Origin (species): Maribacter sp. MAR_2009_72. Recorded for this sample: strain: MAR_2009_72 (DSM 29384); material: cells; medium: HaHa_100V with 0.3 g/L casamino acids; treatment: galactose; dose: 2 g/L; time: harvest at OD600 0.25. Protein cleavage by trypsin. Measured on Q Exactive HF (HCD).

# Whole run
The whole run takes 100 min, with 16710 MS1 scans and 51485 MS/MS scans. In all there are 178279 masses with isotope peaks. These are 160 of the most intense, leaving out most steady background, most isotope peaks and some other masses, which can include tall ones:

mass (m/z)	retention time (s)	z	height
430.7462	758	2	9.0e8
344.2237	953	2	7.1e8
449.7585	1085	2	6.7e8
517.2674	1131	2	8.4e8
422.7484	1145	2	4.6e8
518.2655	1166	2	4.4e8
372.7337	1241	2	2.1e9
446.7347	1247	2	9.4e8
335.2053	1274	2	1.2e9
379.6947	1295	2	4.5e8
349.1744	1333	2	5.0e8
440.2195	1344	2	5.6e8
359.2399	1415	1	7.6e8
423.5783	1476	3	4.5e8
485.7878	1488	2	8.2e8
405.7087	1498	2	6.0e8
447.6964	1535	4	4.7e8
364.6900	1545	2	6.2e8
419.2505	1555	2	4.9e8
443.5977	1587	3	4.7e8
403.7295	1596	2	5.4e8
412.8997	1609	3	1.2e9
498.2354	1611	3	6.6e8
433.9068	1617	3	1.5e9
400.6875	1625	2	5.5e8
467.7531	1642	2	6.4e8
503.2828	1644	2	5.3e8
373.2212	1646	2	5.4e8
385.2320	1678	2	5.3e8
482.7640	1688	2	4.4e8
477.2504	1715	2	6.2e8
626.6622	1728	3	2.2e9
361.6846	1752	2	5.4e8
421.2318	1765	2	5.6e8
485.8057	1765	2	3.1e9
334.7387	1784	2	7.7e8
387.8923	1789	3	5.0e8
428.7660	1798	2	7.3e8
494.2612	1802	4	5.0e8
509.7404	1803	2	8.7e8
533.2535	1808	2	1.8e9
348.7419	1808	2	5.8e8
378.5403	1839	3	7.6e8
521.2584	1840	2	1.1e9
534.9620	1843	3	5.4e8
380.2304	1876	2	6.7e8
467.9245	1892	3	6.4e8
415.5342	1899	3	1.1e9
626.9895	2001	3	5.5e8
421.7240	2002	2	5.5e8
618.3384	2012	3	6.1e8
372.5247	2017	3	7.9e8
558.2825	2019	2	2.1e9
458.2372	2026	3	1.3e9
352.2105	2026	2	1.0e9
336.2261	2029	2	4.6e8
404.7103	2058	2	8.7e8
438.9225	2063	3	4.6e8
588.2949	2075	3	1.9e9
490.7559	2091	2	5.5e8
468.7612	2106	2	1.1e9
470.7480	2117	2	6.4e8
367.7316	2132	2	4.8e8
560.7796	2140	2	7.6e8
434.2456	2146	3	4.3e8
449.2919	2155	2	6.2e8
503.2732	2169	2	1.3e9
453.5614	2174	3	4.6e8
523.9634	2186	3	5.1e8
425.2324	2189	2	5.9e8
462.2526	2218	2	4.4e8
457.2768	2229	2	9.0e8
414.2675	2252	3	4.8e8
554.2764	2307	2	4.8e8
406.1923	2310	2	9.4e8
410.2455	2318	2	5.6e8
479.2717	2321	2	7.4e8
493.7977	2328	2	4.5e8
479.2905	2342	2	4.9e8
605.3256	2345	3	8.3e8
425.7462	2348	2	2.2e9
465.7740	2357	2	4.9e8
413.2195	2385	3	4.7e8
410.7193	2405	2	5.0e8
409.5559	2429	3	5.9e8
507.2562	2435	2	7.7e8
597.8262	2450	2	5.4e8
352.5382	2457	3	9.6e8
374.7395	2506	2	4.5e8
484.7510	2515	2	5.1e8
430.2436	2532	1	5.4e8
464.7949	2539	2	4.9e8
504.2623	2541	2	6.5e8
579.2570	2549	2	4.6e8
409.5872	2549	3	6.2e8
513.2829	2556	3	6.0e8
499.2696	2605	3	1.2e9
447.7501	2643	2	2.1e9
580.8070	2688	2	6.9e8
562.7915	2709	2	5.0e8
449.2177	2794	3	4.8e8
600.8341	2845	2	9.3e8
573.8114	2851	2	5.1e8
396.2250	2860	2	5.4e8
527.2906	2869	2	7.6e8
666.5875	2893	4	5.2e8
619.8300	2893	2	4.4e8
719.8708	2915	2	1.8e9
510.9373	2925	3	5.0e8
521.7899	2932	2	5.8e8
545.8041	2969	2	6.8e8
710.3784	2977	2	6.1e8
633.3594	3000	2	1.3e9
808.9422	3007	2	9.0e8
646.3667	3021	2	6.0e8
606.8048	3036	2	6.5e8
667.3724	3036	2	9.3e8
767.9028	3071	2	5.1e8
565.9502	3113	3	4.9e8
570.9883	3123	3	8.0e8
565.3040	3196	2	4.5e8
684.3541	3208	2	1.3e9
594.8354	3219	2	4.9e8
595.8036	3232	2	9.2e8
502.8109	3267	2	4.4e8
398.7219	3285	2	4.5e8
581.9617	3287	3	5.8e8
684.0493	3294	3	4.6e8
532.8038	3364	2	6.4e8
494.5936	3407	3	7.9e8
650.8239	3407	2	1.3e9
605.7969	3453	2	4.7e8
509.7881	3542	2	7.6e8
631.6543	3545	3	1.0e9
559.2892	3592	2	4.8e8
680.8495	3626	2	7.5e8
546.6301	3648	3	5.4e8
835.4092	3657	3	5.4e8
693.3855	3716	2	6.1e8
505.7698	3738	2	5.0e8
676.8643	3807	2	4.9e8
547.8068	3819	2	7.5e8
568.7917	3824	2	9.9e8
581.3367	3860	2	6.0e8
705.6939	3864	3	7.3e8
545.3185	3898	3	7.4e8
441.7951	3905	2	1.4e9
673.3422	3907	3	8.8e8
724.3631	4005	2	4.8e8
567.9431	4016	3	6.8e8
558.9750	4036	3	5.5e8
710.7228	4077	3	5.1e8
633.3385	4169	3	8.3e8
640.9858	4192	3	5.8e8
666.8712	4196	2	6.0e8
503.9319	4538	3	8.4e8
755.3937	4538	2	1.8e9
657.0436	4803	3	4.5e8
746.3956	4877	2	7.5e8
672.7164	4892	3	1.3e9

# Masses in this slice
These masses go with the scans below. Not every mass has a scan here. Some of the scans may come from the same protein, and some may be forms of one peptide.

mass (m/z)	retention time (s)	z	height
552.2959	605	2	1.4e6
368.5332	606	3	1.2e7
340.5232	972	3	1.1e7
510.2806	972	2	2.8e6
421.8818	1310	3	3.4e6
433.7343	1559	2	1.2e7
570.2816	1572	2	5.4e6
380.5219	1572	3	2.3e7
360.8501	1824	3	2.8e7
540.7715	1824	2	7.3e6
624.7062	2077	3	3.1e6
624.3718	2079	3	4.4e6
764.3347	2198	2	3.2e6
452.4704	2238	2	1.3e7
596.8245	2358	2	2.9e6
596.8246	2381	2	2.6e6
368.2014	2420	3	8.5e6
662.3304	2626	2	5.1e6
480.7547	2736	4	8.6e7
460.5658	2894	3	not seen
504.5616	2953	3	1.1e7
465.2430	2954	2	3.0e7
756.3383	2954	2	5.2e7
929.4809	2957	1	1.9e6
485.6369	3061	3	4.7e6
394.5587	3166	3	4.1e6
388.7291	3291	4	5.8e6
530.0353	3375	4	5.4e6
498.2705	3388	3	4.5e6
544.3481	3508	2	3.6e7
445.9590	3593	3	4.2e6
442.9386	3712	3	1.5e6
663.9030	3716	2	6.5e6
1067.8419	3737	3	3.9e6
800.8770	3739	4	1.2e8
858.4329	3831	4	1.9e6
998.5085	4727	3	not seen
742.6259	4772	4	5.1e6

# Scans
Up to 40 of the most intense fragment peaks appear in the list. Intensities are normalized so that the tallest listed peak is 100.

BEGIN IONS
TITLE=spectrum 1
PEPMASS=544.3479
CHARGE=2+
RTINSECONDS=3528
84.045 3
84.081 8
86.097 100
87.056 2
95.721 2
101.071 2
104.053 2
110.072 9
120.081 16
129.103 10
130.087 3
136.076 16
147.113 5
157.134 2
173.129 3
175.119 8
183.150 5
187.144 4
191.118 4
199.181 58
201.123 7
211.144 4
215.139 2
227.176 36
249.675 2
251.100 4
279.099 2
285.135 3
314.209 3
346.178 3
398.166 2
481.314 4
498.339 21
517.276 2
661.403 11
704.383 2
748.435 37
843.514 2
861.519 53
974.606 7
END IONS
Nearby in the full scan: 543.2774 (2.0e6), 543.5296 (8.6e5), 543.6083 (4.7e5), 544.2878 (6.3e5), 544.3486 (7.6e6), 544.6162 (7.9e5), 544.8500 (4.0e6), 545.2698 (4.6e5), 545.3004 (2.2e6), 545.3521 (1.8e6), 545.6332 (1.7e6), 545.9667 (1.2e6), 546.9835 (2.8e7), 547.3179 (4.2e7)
Interpretation: ILLSYPLIR (confidence 70%); ILLSYPIIR (confidence 25%)
Leucine and isoleucine cannot be told apart here.
Protein: Orotate phosphoribosyltransferase (pyrE, A0A1H4J9U5, Maribacter dokdonensis)
Peak annotations for the leading candidate: imm. L/I 86.097; imm. Y 136.076; internal-LS-CO 173.129; y1 175.119; internal-PL-CO 183.150; a2 199.181; internal-LS 201.123; internal-PL 211.144; b2 227.176; y4++ 249.675; internal-SY 251.100; internal-LLS 314.209; y4-NH3 481.314; y4 498.339; y5 661.403; y6 748.435; y7-H2O 843.514; y7 861.519; y8 974.606

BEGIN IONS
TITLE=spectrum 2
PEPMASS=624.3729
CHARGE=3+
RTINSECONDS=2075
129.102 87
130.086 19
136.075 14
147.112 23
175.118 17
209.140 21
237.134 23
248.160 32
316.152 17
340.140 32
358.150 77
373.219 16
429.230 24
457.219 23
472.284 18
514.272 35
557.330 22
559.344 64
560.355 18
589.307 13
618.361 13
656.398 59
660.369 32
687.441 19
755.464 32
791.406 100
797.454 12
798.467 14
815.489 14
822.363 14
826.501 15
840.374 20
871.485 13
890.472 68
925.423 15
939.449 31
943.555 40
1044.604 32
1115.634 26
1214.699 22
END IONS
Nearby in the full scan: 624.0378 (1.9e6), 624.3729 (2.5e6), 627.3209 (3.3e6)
Interpretation: KSDILVVATGAQKPTITK selected as M+1 (confidence 99%)
Protein: Glutamyl-tRNA reductase (hemA, A0A1H4LGZ5, Maribacter dokdonensis)
Peak annotations: y1-H2O 129.102; y1-NH3 130.086; y1 147.112; y2 248.160; internal-SDI 316.152; internal-SDIL 429.230; y9++ 472.284; b5 557.330; y5 559.344; parent-NH3+++ 618.361; b6 656.398; y6 687.441; b7 755.464; y7-NH3 798.467; y7 815.489; b8 826.501; y9 943.555; y10 1044.604; y11 1115.634; y12 1214.699

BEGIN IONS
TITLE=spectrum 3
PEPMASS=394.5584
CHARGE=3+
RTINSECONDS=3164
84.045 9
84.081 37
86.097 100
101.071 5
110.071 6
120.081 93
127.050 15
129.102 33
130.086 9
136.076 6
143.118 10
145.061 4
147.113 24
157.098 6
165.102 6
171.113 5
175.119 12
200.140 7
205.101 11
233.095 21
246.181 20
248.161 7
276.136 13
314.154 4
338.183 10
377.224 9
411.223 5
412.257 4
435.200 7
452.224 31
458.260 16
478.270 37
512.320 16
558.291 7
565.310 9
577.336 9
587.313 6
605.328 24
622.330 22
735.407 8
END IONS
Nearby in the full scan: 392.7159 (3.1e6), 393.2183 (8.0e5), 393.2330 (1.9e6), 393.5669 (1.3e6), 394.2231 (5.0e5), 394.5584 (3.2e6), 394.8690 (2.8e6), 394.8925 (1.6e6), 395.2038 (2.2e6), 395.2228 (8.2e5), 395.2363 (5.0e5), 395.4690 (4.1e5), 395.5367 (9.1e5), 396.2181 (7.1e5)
Interpretation: KLTDFVTMVK (confidence 99%)
Peak annotations: imm. K-NH3 84.081; imm. L/I 86.097; imm. F 120.081; y1-H2O 129.102; y1-NH3 130.086; y1 147.113; internal-TM-CO 205.101; internal-TM 233.095; y2 246.181; y3 377.224; b4 458.260; y4 478.270; y5 577.336; b5-H2O 587.313; b5 605.328

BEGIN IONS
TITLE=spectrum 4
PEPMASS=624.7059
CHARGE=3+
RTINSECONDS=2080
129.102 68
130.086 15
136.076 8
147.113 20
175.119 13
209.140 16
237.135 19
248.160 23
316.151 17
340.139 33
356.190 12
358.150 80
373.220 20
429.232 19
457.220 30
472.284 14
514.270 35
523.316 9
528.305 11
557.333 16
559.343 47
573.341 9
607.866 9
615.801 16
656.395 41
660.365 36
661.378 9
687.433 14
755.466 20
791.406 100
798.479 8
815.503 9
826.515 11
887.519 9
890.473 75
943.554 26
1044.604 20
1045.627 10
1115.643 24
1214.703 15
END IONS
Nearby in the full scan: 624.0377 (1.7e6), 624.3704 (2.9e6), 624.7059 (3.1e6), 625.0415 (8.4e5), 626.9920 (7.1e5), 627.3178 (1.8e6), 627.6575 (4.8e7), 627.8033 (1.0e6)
Interpretation: KSDILVVATGAQKPTITK selected as M+2 (confidence 99%)
Protein: Glutamyl-tRNA reductase (hemA, A0A1H4LGZ5, Maribacter dokdonensis)
Peak annotations: y1-H2O 129.102; y1-NH3 130.086; y1 147.113; y2 248.160; internal-SDI 316.151; internal-SDIL 429.232; y9++ 472.284; b11++ 528.305; b5 557.333; y5 559.343; y12++ 607.866; b6 656.395; y6 687.433; b7 755.466; y7-NH3 798.479; y7 815.503; b8 826.515; y9 943.554; y10 1044.604; y11 1115.643; y12 1214.703

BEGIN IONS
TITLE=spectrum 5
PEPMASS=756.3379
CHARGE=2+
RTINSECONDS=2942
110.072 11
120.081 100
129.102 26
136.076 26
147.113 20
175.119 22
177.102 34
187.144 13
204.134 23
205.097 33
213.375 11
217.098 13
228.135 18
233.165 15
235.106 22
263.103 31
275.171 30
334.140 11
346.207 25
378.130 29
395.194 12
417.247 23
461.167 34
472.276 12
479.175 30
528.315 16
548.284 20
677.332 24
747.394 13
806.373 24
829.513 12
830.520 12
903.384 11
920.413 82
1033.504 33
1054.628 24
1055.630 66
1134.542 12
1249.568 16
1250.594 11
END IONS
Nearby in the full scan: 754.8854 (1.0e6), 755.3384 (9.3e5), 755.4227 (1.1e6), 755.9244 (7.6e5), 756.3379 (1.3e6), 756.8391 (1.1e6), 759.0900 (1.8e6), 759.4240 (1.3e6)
Interpretation: FDDTINEEMAAAGK (confidence 99%)
Peak annotations: imm. F 120.081; y1-H2O 129.102; y1 147.113; y2 204.134; internal-IN 228.135; a2 235.106; b2 263.103; y3 275.171; y4 346.207; b3 378.130; y5 417.247; b4-H2O 461.167; b4 479.175; y6 548.284; y7 677.332; y8 806.373; y9-NH3 903.384; y9 920.413; y10 1033.504; y11 1134.542; y12 1249.568

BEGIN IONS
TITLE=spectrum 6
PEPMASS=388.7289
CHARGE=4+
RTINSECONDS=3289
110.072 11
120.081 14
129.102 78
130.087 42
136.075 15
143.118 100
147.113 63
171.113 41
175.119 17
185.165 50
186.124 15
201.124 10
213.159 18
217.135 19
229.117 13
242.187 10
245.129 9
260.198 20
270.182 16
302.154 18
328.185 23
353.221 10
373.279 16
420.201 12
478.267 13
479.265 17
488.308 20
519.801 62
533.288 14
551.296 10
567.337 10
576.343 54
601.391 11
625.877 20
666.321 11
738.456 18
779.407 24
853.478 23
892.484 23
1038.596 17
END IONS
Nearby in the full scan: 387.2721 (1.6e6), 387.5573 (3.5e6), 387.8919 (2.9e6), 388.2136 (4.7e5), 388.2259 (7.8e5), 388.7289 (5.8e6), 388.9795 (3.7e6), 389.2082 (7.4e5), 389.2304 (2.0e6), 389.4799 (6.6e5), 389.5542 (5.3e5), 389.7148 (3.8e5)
Interpretation: MGLVIGKDHIDLLK (confidence 99%)
Peak annotations: imm. H 110.072; y1-H2O 129.102; y1-NH3 130.087; internal-GL-CO 143.118; y1 147.113; internal-GL 171.113; internal-LV-CO 185.165; internal-GK 186.124; internal-ID-CO 201.124; internal-LV 213.159; internal-ID 229.117; y2-H2O 242.187; y2 260.198; internal-GLV 270.182; b3 302.154; y3 373.279; internal-HIDL 479.265; y4 488.308; y9++ 519.801; y10-H2O++ 567.337; y10++ 576.343; y5 601.391; y11++ 625.877; y6 738.456; y7 853.478; y9 1038.596

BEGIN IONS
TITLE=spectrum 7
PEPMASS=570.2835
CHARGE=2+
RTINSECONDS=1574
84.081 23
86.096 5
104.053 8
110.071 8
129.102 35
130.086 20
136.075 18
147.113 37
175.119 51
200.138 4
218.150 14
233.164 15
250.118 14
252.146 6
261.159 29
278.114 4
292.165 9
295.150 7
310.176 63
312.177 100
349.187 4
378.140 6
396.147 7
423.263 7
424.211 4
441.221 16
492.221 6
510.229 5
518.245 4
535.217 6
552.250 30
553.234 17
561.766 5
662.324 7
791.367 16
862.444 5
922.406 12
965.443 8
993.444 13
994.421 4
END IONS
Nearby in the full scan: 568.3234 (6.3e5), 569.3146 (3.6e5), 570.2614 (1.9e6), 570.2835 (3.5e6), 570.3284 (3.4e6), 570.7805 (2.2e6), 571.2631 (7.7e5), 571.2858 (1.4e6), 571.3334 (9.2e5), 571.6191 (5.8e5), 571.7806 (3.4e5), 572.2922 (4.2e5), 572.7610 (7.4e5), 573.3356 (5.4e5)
Interpretation: NYIRDEMAK (confidence 90%)
Protein: Orotate phosphoribosyltransferase (pyrE, A0A1H4J9U5, Maribacter dokdonensis)
Peak annotations: imm. K-NH3 84.081; imm. L/I 86.096; imm. M 104.053; y1-H2O 129.102; y1-NH3 130.086; imm. Y 136.075; y1 147.113; y2-H2O 200.138; y2 218.150; a2 250.118; b2 278.114; y3 349.187; parent-NH3++ 561.766; b5 662.324; b6 791.367; y7 862.444; b7 922.406; a8 965.443; b8 993.444

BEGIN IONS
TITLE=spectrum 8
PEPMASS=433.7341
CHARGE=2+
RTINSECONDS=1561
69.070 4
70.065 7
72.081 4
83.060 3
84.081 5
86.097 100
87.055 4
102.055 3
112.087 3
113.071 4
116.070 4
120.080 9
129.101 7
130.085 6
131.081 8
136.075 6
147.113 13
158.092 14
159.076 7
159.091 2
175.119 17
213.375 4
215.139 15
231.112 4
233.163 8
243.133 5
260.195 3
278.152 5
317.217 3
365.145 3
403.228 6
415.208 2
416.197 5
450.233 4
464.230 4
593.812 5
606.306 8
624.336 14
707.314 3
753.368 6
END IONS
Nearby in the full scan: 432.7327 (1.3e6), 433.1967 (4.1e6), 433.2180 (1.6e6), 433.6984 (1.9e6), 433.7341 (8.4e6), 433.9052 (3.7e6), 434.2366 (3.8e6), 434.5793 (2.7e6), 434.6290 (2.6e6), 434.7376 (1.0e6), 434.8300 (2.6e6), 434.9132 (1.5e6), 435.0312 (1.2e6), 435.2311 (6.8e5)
Interpretation: IESGYGIK (confidence 85%)
Peak annotations: imm. K-NH3 84.081; imm. L/I 86.097; imm. E 102.055; y1-H2O 129.101; y1-NH3 130.085; imm. Y 136.075; y1 147.113; a2 215.139; b2 243.133; y2 260.195; y3 317.217; internal-SGYG 365.145; y6 624.336; y7 753.368

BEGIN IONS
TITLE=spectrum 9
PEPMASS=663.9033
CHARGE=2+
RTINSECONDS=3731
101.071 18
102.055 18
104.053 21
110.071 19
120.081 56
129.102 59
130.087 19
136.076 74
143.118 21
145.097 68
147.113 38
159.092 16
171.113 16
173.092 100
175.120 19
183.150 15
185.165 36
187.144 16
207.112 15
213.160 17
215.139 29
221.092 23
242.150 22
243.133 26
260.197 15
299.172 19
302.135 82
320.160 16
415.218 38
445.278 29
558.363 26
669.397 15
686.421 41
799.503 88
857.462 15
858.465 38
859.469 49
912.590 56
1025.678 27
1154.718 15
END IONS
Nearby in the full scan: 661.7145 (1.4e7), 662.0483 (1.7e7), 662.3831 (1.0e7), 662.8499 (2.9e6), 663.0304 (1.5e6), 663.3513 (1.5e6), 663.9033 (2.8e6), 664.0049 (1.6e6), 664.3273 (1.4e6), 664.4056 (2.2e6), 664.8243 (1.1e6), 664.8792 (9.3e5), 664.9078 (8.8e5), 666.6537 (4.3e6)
Interpretation: TAELLLQINAIK (confidence 99%)
Protein: Orotate phosphoribosyltransferase (pyrE, A0A1H4J9U5, Maribacter dokdonensis)
Peak annotations: imm. Q 101.071; imm. E 102.055; y1-H2O 129.102; y1-NH3 130.087; a2 145.097; y1 147.113; b2 173.092; internal-EL-CO 215.139; internal-LQ 242.150; internal-EL 243.133; y2 260.197; internal-INA 299.172; b3 302.135; b4 415.218; y4 445.278; y5 558.363; y6-NH3 669.397; y6 686.421; y7 799.503; y8 912.590; y9 1025.678; y10 1154.718

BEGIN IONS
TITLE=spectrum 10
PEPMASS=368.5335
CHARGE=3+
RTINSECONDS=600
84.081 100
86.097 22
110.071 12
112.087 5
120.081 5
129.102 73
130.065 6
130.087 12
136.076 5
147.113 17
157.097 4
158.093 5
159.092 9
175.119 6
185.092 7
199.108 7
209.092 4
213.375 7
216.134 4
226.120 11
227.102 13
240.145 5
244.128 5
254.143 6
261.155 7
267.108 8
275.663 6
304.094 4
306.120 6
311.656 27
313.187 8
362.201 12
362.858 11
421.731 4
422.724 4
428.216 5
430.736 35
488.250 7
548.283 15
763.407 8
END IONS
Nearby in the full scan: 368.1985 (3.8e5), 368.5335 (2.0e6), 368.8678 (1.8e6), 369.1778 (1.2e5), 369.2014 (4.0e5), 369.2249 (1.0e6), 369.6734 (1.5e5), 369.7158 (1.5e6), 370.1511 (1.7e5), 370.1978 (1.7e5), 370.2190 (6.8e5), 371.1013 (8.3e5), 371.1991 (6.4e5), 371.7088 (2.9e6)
Interpretation: KDPSKWTNK (confidence 99%)
Protein: Orotate phosphoribosyltransferase (pyrE, A0A1H4J9U5, Maribacter dokdonensis)
Peak annotations: imm. K-NH3 84.081; y1-H2O 129.102; y1-NH3 130.087; y1 147.113; imm. W 159.092; a2 216.134; b2-H2O 226.120; b2-NH3 227.102; b2 244.128; y2 261.155; a3 313.187; y3 362.201; parent-NH3+++ 362.858; y7-H2O++ 421.731; b4 428.216; y7++ 430.736; y8++ 488.250; y4 548.283; y6 763.407

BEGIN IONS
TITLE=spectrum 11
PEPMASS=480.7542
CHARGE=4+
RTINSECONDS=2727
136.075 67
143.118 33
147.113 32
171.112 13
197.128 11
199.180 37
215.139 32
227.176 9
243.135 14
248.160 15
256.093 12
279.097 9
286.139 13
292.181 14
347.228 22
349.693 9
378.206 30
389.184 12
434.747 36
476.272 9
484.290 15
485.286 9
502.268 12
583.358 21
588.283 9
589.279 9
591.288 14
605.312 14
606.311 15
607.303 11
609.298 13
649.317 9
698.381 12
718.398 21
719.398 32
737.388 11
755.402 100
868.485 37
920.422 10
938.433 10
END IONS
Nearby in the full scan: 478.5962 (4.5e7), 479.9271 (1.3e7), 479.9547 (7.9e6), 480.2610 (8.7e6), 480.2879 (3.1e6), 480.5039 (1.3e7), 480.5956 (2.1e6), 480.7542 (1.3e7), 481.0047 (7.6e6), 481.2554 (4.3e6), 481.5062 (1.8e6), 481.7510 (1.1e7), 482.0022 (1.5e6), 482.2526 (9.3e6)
Interpretation: unknown
Several fragments fit a peptide of similar m/z: MKEIYDTGIIGDVHTVK [z=4] - y1 147.113; y3 347.228; b3 389.184; y4 484.290; b4 502.268; y5 583.358; y6 698.381; y7 755.402; y8 868.485; b8 938.433

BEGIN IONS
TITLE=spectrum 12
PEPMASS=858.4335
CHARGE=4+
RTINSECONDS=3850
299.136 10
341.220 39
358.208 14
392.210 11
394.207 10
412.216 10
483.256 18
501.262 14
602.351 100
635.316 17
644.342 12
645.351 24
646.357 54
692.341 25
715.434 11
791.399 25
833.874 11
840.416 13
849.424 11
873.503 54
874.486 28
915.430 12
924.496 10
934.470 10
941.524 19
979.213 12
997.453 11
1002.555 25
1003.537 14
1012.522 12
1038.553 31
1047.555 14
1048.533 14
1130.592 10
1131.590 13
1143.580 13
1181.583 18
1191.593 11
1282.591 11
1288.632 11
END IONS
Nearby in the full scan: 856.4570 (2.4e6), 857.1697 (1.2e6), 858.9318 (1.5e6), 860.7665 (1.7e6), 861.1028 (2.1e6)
Interpretation: no peptide assigned

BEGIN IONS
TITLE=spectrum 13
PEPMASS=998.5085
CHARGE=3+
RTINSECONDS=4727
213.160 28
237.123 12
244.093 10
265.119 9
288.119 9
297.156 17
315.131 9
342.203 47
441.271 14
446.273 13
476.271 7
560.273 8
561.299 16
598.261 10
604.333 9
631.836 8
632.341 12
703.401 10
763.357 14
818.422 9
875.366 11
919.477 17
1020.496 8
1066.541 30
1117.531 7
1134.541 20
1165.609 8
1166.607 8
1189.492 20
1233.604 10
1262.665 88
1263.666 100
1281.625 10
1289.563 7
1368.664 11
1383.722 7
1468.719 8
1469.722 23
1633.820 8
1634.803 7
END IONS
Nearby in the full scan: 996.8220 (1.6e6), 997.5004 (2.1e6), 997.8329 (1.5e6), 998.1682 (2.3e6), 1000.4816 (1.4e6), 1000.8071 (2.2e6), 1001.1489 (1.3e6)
Interpretation: IVEVPAQWDNYAQDVPVFTDVQSELK selected as M+3 (confidence 85%)
Peak annotations: b2 213.160; internal-QD 244.093; internal-PAQ 297.156; internal-AQD 315.131; b3 342.203; b4 441.271; y4 476.271; internal-PVFTD 560.273; internal-PAQWD 598.261; y5 604.333; y11++ 631.836; y11++ isotope 632.341; y6 703.401; y7 818.422; y8 919.477; y9 1066.541; y10 1165.609; y10 isotope 1166.607; y11 1262.665; y11 isotope 1263.666; b12-H2O 1368.664

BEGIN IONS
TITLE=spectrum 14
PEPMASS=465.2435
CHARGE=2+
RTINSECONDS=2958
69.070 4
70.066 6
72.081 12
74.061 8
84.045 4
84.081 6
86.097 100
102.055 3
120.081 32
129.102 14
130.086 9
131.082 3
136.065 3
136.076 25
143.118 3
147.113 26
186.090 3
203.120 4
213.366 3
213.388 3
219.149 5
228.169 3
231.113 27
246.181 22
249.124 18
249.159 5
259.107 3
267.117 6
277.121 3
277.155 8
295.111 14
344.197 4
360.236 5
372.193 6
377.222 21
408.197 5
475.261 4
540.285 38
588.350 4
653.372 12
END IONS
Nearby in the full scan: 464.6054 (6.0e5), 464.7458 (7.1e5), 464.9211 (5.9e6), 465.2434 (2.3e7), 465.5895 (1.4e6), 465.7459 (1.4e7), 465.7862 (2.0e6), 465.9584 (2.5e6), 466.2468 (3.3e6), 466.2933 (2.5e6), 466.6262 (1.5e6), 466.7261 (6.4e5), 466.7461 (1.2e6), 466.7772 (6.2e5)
Interpretation: EFIYMVK (confidence 99%)
Peak annotations: imm. V 72.081; imm. E-H2O 84.045; imm. K-NH3 84.081; imm. L/I 86.097; a1 102.055; imm. F 120.081; y1-H2O 129.102; y1-NH3 130.086; imm. Y 136.076; y1 147.113; y2-H2O 228.169; y2 246.181; a2 249.124; internal-IY-CO 249.159; b2-H2O 259.107; internal-YM-CO 267.117; b2 277.121; internal-IY 277.155; internal-YM 295.111; b3-H2O 372.193; y3 377.222; internal-IYM 408.197; y4 540.285; y5 653.372

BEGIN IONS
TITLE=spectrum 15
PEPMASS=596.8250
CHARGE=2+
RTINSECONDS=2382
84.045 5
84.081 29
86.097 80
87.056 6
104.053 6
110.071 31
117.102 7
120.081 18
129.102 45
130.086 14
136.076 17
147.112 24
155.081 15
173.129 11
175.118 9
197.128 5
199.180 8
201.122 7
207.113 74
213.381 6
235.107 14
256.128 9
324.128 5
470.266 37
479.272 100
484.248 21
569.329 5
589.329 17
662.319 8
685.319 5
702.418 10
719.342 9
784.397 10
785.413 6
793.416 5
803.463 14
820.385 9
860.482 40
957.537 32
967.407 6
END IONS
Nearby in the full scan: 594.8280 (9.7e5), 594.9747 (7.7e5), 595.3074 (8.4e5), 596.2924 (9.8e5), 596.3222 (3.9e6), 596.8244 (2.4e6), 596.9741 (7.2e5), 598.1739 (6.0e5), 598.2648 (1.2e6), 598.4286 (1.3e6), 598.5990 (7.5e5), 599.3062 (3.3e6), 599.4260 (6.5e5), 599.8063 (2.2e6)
Interpretation: SFPGTINQSLK selected as M+1 (confidence 99%)
Peak annotations: imm. Q-NH3 84.045; imm. K-NH3 84.081; imm. L/I 86.097; imm. N 87.056; imm. F 120.081; y1-H2O 129.102; y1-NH3 130.086; y1 147.112; internal-PG 155.081; internal-SL-CO 173.129; internal-SL 201.122; a2 207.113; b2 235.107; internal-PGT 256.128; y9-H2O++ 470.266; y9++ 479.272; y5 589.329; y6 702.418; y7 803.463; y8 860.482; y9 957.537

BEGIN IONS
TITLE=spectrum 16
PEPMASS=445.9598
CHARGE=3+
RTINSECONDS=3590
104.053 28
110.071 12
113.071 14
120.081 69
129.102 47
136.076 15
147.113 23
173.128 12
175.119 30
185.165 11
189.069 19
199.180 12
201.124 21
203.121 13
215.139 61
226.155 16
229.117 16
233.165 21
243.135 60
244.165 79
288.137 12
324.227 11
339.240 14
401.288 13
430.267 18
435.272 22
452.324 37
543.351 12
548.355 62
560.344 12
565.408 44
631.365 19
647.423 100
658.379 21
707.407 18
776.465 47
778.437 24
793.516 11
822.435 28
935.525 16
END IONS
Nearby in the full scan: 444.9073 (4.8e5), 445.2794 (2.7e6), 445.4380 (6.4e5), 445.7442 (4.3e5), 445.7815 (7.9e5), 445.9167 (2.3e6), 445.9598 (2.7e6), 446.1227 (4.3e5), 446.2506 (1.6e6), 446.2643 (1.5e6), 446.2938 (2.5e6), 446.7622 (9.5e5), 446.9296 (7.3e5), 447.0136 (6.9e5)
Interpretation: KPLLILDLSVPK (confidence 99%)
Protein: Glutamyl-tRNA reductase (hemA, A0A1H4LGZ5, Maribacter dokdonensis)
Peak annotations: y1-H2O 129.102; y1 147.113; b2 226.155; y2 244.165; internal-PLL 324.227; b3 339.240; y4 430.267; b4 452.324; y5 543.351; b5 565.408; y6 658.379; b7 793.516
Probably co-isolated: LGMVIDFGDLKK [z=3] - y5 560.344; y6 707.407; y7 822.435; y8 935.525

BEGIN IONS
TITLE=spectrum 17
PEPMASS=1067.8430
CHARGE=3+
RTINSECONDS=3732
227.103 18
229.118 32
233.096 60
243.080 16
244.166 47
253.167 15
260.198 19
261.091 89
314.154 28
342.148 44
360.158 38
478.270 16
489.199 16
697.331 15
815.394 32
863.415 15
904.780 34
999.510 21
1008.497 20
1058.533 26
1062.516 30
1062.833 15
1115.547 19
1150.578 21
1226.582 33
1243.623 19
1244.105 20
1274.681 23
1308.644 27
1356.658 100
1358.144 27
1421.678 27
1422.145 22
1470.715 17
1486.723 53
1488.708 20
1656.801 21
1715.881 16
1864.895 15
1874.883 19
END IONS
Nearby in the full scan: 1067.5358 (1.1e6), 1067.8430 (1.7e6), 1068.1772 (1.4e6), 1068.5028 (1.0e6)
Interpretation: EMVEPEWANVHYTKPDFQAISYYSAPK selected as M+1 (confidence 90%)
Peak annotations: internal-EP 227.103; internal-VE 229.118; a2 233.096; b2-H2O 243.080; y2 244.166; b2 261.091; b3-H2O 342.148; b3 360.158; b4 489.199; internal-PEWANV 697.331; y7 815.394; y9 999.510; y17++ 1008.497; y20++ 1150.578; y21++ 1243.623; y23++ 1356.658; y25++ 1470.715; y13 1486.723

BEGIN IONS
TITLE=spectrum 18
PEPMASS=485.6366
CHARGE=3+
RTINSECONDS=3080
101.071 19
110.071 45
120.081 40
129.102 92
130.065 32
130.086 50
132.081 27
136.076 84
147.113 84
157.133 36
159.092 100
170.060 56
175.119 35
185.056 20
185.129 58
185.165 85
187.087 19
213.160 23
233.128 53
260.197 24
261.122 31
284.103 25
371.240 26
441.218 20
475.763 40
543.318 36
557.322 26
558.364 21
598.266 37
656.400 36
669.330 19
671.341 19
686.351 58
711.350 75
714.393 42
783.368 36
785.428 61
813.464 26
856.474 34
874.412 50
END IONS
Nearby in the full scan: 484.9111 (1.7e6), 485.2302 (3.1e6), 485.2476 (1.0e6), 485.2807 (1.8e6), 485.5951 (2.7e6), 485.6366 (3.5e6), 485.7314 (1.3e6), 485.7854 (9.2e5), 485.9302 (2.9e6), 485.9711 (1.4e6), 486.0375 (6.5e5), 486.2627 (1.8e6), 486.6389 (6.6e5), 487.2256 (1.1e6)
Against scan 9, this peptide measures about 128.10 Da heavier. Recurring here: that scan's y1, y2 and y5. Moved by the same mass: scan 9's b4 to 543.318 (b5 here).
Interpretation: KTAELLLQINAIK (confidence 90%)
Protein: Orotate phosphoribosyltransferase (pyrE, A0A1H4J9U5, Maribacter dokdonensis)
Peak annotations: imm. Q 101.071; y1-H2O 129.102; y1-NH3 130.086; y1 147.113; y2 260.197; b5 543.318; y5 558.364; b6 656.400

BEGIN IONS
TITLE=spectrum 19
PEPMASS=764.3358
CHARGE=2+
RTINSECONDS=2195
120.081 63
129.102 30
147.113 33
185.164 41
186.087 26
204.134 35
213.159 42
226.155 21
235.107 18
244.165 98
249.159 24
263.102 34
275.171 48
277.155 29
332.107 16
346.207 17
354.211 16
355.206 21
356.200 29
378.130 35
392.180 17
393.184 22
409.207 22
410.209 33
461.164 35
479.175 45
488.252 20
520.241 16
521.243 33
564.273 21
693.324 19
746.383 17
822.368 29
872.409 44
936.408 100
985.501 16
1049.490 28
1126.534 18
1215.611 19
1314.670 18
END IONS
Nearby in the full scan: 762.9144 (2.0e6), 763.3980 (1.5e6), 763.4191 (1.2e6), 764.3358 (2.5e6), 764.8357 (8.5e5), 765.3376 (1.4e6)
Compared with scan 5, the neutral mass is about 16.00 Da heavier. Shared peaks include that scan's b2, b3, b4, y1, y2, y3 and y4. Shifted by that mass: that scan's y7 to 693.324, y8 to 822.368, y9 to 936.408, y10 to 1049.490.
Interpretation: FDDTINEEM[+15.9949]AAAGK (confidence 99%)
Peak annotations: imm. F 120.081; y1-H2O 129.102; y1 147.113; y2 204.134; a2 235.107; b2 263.102; y3 275.171; internal-DDT 332.107; y4 346.207; b3 378.130; b4-H2O 461.164; b4 479.175; y7 693.324; y8 822.368; y9-CH4SO 872.409; y9 936.408; y10 1049.490

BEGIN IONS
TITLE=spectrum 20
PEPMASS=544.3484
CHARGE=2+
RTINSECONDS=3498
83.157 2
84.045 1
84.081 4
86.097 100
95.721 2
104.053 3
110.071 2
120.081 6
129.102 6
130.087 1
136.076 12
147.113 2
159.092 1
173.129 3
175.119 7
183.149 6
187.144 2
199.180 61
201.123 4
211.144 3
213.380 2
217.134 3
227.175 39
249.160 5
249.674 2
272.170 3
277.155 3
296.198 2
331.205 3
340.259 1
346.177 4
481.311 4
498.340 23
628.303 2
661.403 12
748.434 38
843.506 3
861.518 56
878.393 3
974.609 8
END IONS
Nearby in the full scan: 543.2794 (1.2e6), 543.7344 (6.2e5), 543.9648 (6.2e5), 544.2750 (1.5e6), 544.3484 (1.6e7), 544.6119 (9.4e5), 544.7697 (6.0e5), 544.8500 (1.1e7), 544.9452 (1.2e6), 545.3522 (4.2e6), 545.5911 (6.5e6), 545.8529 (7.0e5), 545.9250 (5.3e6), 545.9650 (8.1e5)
Interpretation: ILLSYPLIR (confidence 70%); ILLSYPIIR (confidence 25%)
Leucine and isoleucine cannot be told apart here.
Protein: Orotate phosphoribosyltransferase (pyrE, A0A1H4J9U5, Maribacter dokdonensis)
Peak annotations for the leading candidate: imm. L/I 86.097; imm. Y 136.076; internal-LS-CO 173.129; y1 175.119; internal-PL-CO 183.149; a2 199.180; internal-LS 201.123; internal-PL 211.144; b2 227.175; y4++ 249.674; y5++ 331.205; b3 340.259; y4-NH3 481.311; y4 498.340; y5 661.403; y6 748.434; y7-H2O 843.506; y7 861.518; y8 974.609

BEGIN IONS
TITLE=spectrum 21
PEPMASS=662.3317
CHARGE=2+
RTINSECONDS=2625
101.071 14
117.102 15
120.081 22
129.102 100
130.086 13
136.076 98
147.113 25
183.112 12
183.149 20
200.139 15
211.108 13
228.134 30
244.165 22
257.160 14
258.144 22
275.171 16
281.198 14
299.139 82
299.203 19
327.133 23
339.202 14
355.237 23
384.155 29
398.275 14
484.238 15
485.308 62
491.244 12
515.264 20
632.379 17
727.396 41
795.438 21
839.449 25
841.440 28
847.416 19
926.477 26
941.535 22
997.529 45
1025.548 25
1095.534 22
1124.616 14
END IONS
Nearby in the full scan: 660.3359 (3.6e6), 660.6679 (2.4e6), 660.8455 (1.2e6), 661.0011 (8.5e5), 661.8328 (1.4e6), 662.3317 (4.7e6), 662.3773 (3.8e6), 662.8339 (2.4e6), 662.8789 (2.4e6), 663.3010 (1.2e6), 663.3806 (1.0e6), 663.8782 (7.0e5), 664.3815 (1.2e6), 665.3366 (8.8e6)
Interpretation: YYGVNPGSLEPK (confidence 99%)
Peak annotations: y1-H2O 129.102; y1-NH3 130.086; imm. Y 136.076; y1 147.113; y2 244.165; internal-GSL 258.144; a2 299.139; b2 327.133; b3 384.155; internal-PGSLE 484.238; y7 727.396; y8 841.440; y10 997.529
Probably co-isolated: KAVVMYFPIQK [z=2] - b2 200.139; y2 275.171; b4 398.275; y4 485.308; y5 632.379; y6 795.438; b7 839.449; y7 926.477; y8 1025.548; y9 1124.616

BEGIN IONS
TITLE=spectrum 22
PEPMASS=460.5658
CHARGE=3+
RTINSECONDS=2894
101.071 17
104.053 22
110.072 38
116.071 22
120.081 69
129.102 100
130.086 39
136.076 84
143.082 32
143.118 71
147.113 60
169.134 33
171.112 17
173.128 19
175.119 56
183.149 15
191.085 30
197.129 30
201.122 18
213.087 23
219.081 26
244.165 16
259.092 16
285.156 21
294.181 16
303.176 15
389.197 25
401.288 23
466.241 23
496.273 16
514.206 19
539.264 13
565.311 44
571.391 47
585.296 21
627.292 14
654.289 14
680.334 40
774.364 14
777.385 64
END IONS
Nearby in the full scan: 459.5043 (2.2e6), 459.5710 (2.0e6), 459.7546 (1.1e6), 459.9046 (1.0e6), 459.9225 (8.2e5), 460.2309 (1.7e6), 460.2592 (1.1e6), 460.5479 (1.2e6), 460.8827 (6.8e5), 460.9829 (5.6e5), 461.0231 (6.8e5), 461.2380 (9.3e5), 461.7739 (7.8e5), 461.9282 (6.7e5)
Interpretation: not identified

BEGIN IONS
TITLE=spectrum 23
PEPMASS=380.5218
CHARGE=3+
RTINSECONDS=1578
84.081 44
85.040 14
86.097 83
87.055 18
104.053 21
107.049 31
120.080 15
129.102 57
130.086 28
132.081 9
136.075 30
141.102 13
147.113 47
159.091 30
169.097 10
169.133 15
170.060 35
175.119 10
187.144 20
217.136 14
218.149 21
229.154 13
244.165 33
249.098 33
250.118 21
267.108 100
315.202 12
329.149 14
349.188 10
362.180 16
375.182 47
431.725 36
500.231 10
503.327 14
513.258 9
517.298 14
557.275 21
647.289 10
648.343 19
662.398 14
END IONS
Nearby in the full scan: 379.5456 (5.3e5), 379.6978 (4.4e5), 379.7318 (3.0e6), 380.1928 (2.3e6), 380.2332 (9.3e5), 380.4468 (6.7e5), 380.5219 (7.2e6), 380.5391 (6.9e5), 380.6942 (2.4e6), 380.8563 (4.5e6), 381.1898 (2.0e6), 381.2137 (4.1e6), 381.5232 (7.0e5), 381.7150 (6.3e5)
The same neutral mass as scan 7, at another charge and at about the same time. Shared peaks include scan 7's y1, y2 and y3.
Interpretation: NYIRDEMAK (confidence 99%)
Protein: Orotate phosphoribosyltransferase (pyrE, A0A1H4J9U5, Maribacter dokdonensis)
Peak annotations: imm. K-NH3 84.081; imm. L/I 86.097; a1 87.055; imm. M 104.053; y1-H2O 129.102; y1-NH3 130.086; imm. Y 136.075; y1 147.113; y2 218.149; a2 250.118; y3 349.188; y6++ 375.182; y7++ 431.725; y8++ 513.258

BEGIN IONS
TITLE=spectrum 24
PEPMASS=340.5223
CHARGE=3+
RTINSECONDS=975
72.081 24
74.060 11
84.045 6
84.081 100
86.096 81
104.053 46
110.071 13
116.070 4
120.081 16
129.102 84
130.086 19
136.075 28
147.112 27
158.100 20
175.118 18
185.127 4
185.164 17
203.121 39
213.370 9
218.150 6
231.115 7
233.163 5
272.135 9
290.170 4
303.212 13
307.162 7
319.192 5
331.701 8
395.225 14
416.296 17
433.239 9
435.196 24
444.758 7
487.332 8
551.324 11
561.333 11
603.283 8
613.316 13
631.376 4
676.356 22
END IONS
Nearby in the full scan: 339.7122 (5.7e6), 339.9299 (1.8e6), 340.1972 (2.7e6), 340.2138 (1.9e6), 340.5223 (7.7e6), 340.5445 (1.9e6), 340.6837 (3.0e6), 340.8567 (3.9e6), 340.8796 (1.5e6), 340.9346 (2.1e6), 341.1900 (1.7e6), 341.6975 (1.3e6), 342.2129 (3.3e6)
Interpretation: MVLDKNTAK (confidence 99%)
Protein: Orotate phosphoribosyltransferase (pyrE, A0A1H4J9U5, Maribacter dokdonensis)
Peak annotations: imm. V 72.081; y1++ 74.060; imm. K-NH3 84.081; imm. L/I 86.096; imm. M 104.053; y1-H2O 129.102; y1-NH3 130.086; y1 147.112; a2 203.121; y2 218.150; b2 231.115; y3 319.192; y7++ 395.225; y4 433.239; y8++ 444.758; y5 561.333; y6 676.356
Probably co-isolated: DRYPALKR [z=3] - y1 175.118; b2 272.135; y2 303.212; y3 416.296; b3 435.196; y4 487.332; b5 603.283

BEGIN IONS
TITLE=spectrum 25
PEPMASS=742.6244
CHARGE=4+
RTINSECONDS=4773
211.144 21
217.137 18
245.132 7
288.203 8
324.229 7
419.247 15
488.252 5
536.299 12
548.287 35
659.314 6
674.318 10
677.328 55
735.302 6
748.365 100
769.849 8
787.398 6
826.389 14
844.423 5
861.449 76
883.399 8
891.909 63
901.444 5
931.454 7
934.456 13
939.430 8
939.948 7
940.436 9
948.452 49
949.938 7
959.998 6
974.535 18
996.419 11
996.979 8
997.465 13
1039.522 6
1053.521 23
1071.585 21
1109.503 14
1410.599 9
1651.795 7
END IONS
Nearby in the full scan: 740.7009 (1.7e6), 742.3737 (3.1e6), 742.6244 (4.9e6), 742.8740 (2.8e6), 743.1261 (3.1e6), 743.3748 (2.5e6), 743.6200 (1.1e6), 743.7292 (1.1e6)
Interpretation: MIKDADLGGFNSDRFDIPLLAEEMLR selected as M+1 (confidence 99%)
Peak annotations: internal-IP 211.144; a2 217.137; b2 245.132; y2 288.203; internal-IPL 324.229; y3 419.247; b4 488.252; y9++ 536.299; y4 548.287; y5-H2O 659.314; b6 674.318; y5 677.328; y6 748.365; b7 787.398; b8 844.423; y7 861.449; b16-NH3++ 883.399; b16++ 891.909; b9 901.444; b25+++ 931.454; b17++ 948.452; y8 974.535; b18++ 996.979; b19++ 1053.521; y9 1071.585

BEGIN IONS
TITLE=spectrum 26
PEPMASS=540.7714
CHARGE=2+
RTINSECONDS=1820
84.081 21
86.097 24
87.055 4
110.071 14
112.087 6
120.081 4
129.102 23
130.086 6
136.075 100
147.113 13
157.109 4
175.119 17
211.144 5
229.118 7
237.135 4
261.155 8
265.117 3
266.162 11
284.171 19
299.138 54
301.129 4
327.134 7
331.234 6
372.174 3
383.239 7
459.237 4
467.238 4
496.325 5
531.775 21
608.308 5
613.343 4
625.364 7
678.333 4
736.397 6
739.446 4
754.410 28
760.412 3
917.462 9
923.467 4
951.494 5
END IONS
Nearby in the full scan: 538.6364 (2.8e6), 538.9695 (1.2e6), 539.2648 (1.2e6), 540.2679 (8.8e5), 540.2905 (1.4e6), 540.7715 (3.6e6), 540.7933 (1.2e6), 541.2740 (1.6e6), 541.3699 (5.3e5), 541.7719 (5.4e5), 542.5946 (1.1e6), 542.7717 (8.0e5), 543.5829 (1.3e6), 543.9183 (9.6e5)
Interpretation: YYEELVHK (confidence 99%)
Peak annotations: imm. K-NH3 84.081; imm. L/I 86.097; imm. H 110.071; y1-H2O 129.102; y1-NH3 130.086; imm. Y 136.075; y1 147.113; internal-VH 237.135; y2-H2O 266.162; y2 284.171; a2 299.138; b2 327.134; internal-EEL 372.174; y3 383.239; y7++ 459.237; y4 496.325; y5 625.364; y6-H2O 736.397; y6 754.410; y7 917.462
Probably co-isolated: RYFPNLNR [z=2] - y1 175.119; b3 467.238; y5 613.343; b5 678.333; y6 760.412; y7 923.467

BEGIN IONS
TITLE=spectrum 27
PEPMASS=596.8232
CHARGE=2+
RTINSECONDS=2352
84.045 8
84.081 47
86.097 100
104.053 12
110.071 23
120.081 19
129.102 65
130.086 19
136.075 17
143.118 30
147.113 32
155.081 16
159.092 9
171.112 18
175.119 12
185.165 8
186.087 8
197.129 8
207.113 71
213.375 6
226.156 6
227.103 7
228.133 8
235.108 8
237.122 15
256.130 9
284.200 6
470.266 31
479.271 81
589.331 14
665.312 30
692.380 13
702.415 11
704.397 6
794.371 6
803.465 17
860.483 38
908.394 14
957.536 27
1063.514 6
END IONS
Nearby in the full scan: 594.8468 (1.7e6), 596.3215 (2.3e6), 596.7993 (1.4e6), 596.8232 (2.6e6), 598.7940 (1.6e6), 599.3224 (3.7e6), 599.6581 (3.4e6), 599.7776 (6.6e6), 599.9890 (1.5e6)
Interpretation: SFPGTINQSLK selected as M+1 (confidence 99%)
Peak annotations: imm. Q-NH3 84.045; imm. K-NH3 84.081; imm. L/I 86.097; imm. F 120.081; y1-H2O 129.102; y1-NH3 130.086; y1 147.113; internal-PG 155.081; a2 207.113; internal-IN 228.133; b2 235.108; internal-PGT 256.130; y9-H2O++ 470.266; y9++ 479.271; y5 589.331; y6 702.415; y7 803.465; y8 860.483; y9 957.536

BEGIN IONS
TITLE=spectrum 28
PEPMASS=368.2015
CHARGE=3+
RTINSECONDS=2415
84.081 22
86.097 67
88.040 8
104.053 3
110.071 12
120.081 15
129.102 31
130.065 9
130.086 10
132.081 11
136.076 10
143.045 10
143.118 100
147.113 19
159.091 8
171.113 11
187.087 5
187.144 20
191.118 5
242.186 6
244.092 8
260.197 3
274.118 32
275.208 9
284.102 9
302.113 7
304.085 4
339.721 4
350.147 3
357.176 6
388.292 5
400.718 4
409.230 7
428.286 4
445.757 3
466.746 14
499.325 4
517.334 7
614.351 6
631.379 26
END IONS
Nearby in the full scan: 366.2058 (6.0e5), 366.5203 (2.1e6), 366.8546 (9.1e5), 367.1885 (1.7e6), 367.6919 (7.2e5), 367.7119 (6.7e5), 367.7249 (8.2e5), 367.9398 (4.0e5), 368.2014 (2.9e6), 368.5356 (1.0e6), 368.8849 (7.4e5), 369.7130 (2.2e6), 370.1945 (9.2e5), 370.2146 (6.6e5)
Interpretation: GIDWNELKK (confidence 99%)
Peak annotations: imm. K-NH3 84.081; imm. L/I 86.097; imm. D 88.040; y1-H2O 129.102; y1-NH3 130.086; a2 143.118; y1 147.113; imm. W 159.091; b2 171.113; internal-LK 242.186; internal-NE 244.092; internal-DW-CO 274.118; y2 275.208; internal-DW 302.113; internal-NEL 357.176; y3 388.292; y6-NH3++ 400.718; y6++ 409.230; y7++ 466.746; y4-H2O 499.325; y4 517.334; y5-NH3 614.351; y5 631.379

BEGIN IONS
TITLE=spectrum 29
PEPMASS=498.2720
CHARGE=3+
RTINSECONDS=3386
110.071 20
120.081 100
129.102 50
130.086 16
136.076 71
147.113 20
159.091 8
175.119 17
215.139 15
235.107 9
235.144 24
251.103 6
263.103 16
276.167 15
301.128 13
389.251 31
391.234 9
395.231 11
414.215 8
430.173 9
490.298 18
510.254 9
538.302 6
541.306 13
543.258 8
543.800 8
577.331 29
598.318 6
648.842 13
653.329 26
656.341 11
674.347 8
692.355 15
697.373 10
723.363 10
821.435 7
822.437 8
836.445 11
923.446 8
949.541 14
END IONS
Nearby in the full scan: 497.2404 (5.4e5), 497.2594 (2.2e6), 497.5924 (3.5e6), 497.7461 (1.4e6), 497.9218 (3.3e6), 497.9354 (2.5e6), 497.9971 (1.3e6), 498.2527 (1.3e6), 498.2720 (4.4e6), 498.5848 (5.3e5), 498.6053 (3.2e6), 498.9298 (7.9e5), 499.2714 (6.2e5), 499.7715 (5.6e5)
Interpretation: LEYHLLNVDTFK selected as M+1 (confidence 90%)
Peak annotations: imm. H 110.071; imm. F 120.081; y1-H2O 129.102; y1-NH3 130.086; imm. Y 136.076; y1 147.113; a2 215.139; internal-YH 301.128; y3 395.231; internal-YHL 414.215; internal-EYH 430.173; y4 510.254; b4 543.258; y9++ 543.800; b5 656.341; y6 723.363; y7 836.445; y8 949.541

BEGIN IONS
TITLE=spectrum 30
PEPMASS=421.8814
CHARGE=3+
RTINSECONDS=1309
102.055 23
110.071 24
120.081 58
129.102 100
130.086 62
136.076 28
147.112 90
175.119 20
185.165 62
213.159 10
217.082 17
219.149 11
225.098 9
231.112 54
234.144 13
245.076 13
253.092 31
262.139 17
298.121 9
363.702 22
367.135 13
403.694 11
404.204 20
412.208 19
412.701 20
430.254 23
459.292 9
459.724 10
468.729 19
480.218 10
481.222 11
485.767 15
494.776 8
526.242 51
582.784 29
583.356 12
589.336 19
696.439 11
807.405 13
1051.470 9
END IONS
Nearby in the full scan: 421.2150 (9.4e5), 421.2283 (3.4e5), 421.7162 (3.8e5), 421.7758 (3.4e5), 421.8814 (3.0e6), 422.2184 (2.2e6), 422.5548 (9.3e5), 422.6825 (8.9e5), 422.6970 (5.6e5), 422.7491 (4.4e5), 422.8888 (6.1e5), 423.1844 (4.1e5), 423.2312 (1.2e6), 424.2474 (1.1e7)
Interpretation: VIDEENRNFK (confidence 99%)
Peak annotations: imm. E 102.055; imm. F 120.081; y1-H2O 129.102; y1-NH3 130.086; y1 147.112; a2 185.165; b2 213.159; internal-DE-CO 217.082; internal-DE 245.076; y6++ 404.204; y7-H2O++ 459.724; y7++ 468.729; y8++ 526.242; y9++ 582.784; y6 807.405; y8 1051.470

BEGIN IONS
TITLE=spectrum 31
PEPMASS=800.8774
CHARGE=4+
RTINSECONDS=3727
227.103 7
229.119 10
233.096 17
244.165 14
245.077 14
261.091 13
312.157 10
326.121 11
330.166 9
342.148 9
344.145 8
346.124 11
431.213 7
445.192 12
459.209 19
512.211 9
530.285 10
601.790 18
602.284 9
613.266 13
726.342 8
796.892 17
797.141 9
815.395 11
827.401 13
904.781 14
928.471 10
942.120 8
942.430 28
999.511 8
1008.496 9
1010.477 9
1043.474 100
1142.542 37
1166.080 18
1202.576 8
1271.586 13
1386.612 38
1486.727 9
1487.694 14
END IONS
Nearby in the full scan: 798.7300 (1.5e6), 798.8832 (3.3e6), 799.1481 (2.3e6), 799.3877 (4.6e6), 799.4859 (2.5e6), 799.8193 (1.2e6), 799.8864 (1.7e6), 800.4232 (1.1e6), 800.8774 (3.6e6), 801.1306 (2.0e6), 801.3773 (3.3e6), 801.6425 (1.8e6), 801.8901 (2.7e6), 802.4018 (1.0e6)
Interpretation: EMVEPEWANVHYTKPDFQAISYYSAPK (confidence 90%)
Peak annotations: a2 233.096; y2 244.165; b2 261.091; b3-H2O 342.148; y7 815.395; y23+++ 904.781; y8 928.471; y9 999.511; y17++ 1008.496; y13 1486.727

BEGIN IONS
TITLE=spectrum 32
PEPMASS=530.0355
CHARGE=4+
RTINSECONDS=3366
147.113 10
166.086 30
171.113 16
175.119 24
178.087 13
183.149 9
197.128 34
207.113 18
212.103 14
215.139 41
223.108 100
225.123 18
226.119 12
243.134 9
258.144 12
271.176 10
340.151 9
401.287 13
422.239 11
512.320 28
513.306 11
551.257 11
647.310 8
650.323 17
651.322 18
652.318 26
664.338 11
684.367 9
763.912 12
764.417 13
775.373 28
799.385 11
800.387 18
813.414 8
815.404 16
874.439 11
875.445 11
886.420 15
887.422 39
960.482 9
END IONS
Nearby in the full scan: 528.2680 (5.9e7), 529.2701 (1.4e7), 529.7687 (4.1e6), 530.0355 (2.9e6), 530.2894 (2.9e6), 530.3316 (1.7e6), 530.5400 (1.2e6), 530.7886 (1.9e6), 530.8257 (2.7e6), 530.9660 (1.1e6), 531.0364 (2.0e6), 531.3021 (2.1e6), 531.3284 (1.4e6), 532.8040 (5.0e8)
Interpretation: SYPNKPILDKFEYVFQK selected as M+1 (confidence 90%)
Peak annotations: y1 147.113; a2 223.108; y2-NH3 258.144; y3 422.239; y5 684.367; y12++ 763.912; y12++ isotope 764.417; y6 813.414; y7 960.482

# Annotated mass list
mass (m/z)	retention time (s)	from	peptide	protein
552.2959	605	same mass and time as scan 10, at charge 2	KDPSKWTNK	pyrE
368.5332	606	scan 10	KDPSKWTNK	pyrE
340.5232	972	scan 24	MVLDKNTAK	pyrE
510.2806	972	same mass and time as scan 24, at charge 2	MVLDKNTAK	pyrE
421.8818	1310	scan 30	VIDEENRNFK	-
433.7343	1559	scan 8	IESGYGIK	-
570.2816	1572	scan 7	NYIRDEMAK	pyrE
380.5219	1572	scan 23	NYIRDEMAK	pyrE
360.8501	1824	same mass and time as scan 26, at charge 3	YYEELVHK	-
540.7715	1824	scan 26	YYEELVHK	-
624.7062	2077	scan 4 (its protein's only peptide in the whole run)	KSDILVVATGAQKPTITK selected as M+2	hemA (rests on one peptide)
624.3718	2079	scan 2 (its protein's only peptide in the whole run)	KSDILVVATGAQKPTITK selected as M+1	hemA (rests on one peptide)
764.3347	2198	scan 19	FDDTINEEM[+15.9949]AAAGK	-
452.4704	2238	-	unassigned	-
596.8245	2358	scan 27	SFPGTINQSLK selected as M+1	-
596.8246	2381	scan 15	SFPGTINQSLK selected as M+1	-
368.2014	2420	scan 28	GIDWNELKK	-
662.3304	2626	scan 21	YYGVNPGSLEPK	-
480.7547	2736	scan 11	unassigned	-
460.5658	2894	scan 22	unassigned	-
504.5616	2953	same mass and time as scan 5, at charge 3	FDDTINEEMAAAGK	-
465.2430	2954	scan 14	EFIYMVK	-
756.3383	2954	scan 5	FDDTINEEMAAAGK	-
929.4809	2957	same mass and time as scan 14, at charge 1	EFIYMVK	-
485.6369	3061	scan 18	KTAELLLQINAIK	pyrE
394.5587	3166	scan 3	KLTDFVTMVK	-
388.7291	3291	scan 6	MGLVIGKDHIDLLK	-
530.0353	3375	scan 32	SYPNKPILDKFEYVFQK selected as M+1	-
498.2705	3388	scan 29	LEYHLLNVDTFK selected as M+1	-
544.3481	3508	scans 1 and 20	ILLSYPLIR (I or L uncertain)	pyrE
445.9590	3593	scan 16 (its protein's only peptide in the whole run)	KPLLILDLSVPK	hemA (rests on one peptide)
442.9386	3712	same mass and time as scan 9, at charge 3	TAELLLQINAIK	pyrE
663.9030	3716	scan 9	TAELLLQINAIK	pyrE
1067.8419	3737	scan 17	EMVEPEWANVHYTKPDFQAISYYSAPK selected as M+1	-
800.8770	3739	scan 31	EMVEPEWANVHYTKPDFQAISYYSAPK	-
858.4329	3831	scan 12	unassigned	-
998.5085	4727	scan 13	IVEVPAQWDNYAQDVPVFTDVQSELK selected as M+3	-
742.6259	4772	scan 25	MIKDADLGGFNSDRFDIPLLAEEMLR selected as M+1	-

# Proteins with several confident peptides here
- Scans 1, 7, 9, 10, 18, 20, 23 and 24: 6 peptides of Orotate phosphoribosyltransferase (pyrE, A0A1H4J9U5, Maribacter dokdonensis). These scans cover residues 1-22, 45-62 and 206-214 of its 214 residues.
- Scans 2, 4 and 16: 2 peptides of Glutamyl-tRNA reductase (hemA, A0A1H4LGZ5, Maribacter dokdonensis). These scans cover residues 247-264 and 271-282 of its 418 residues.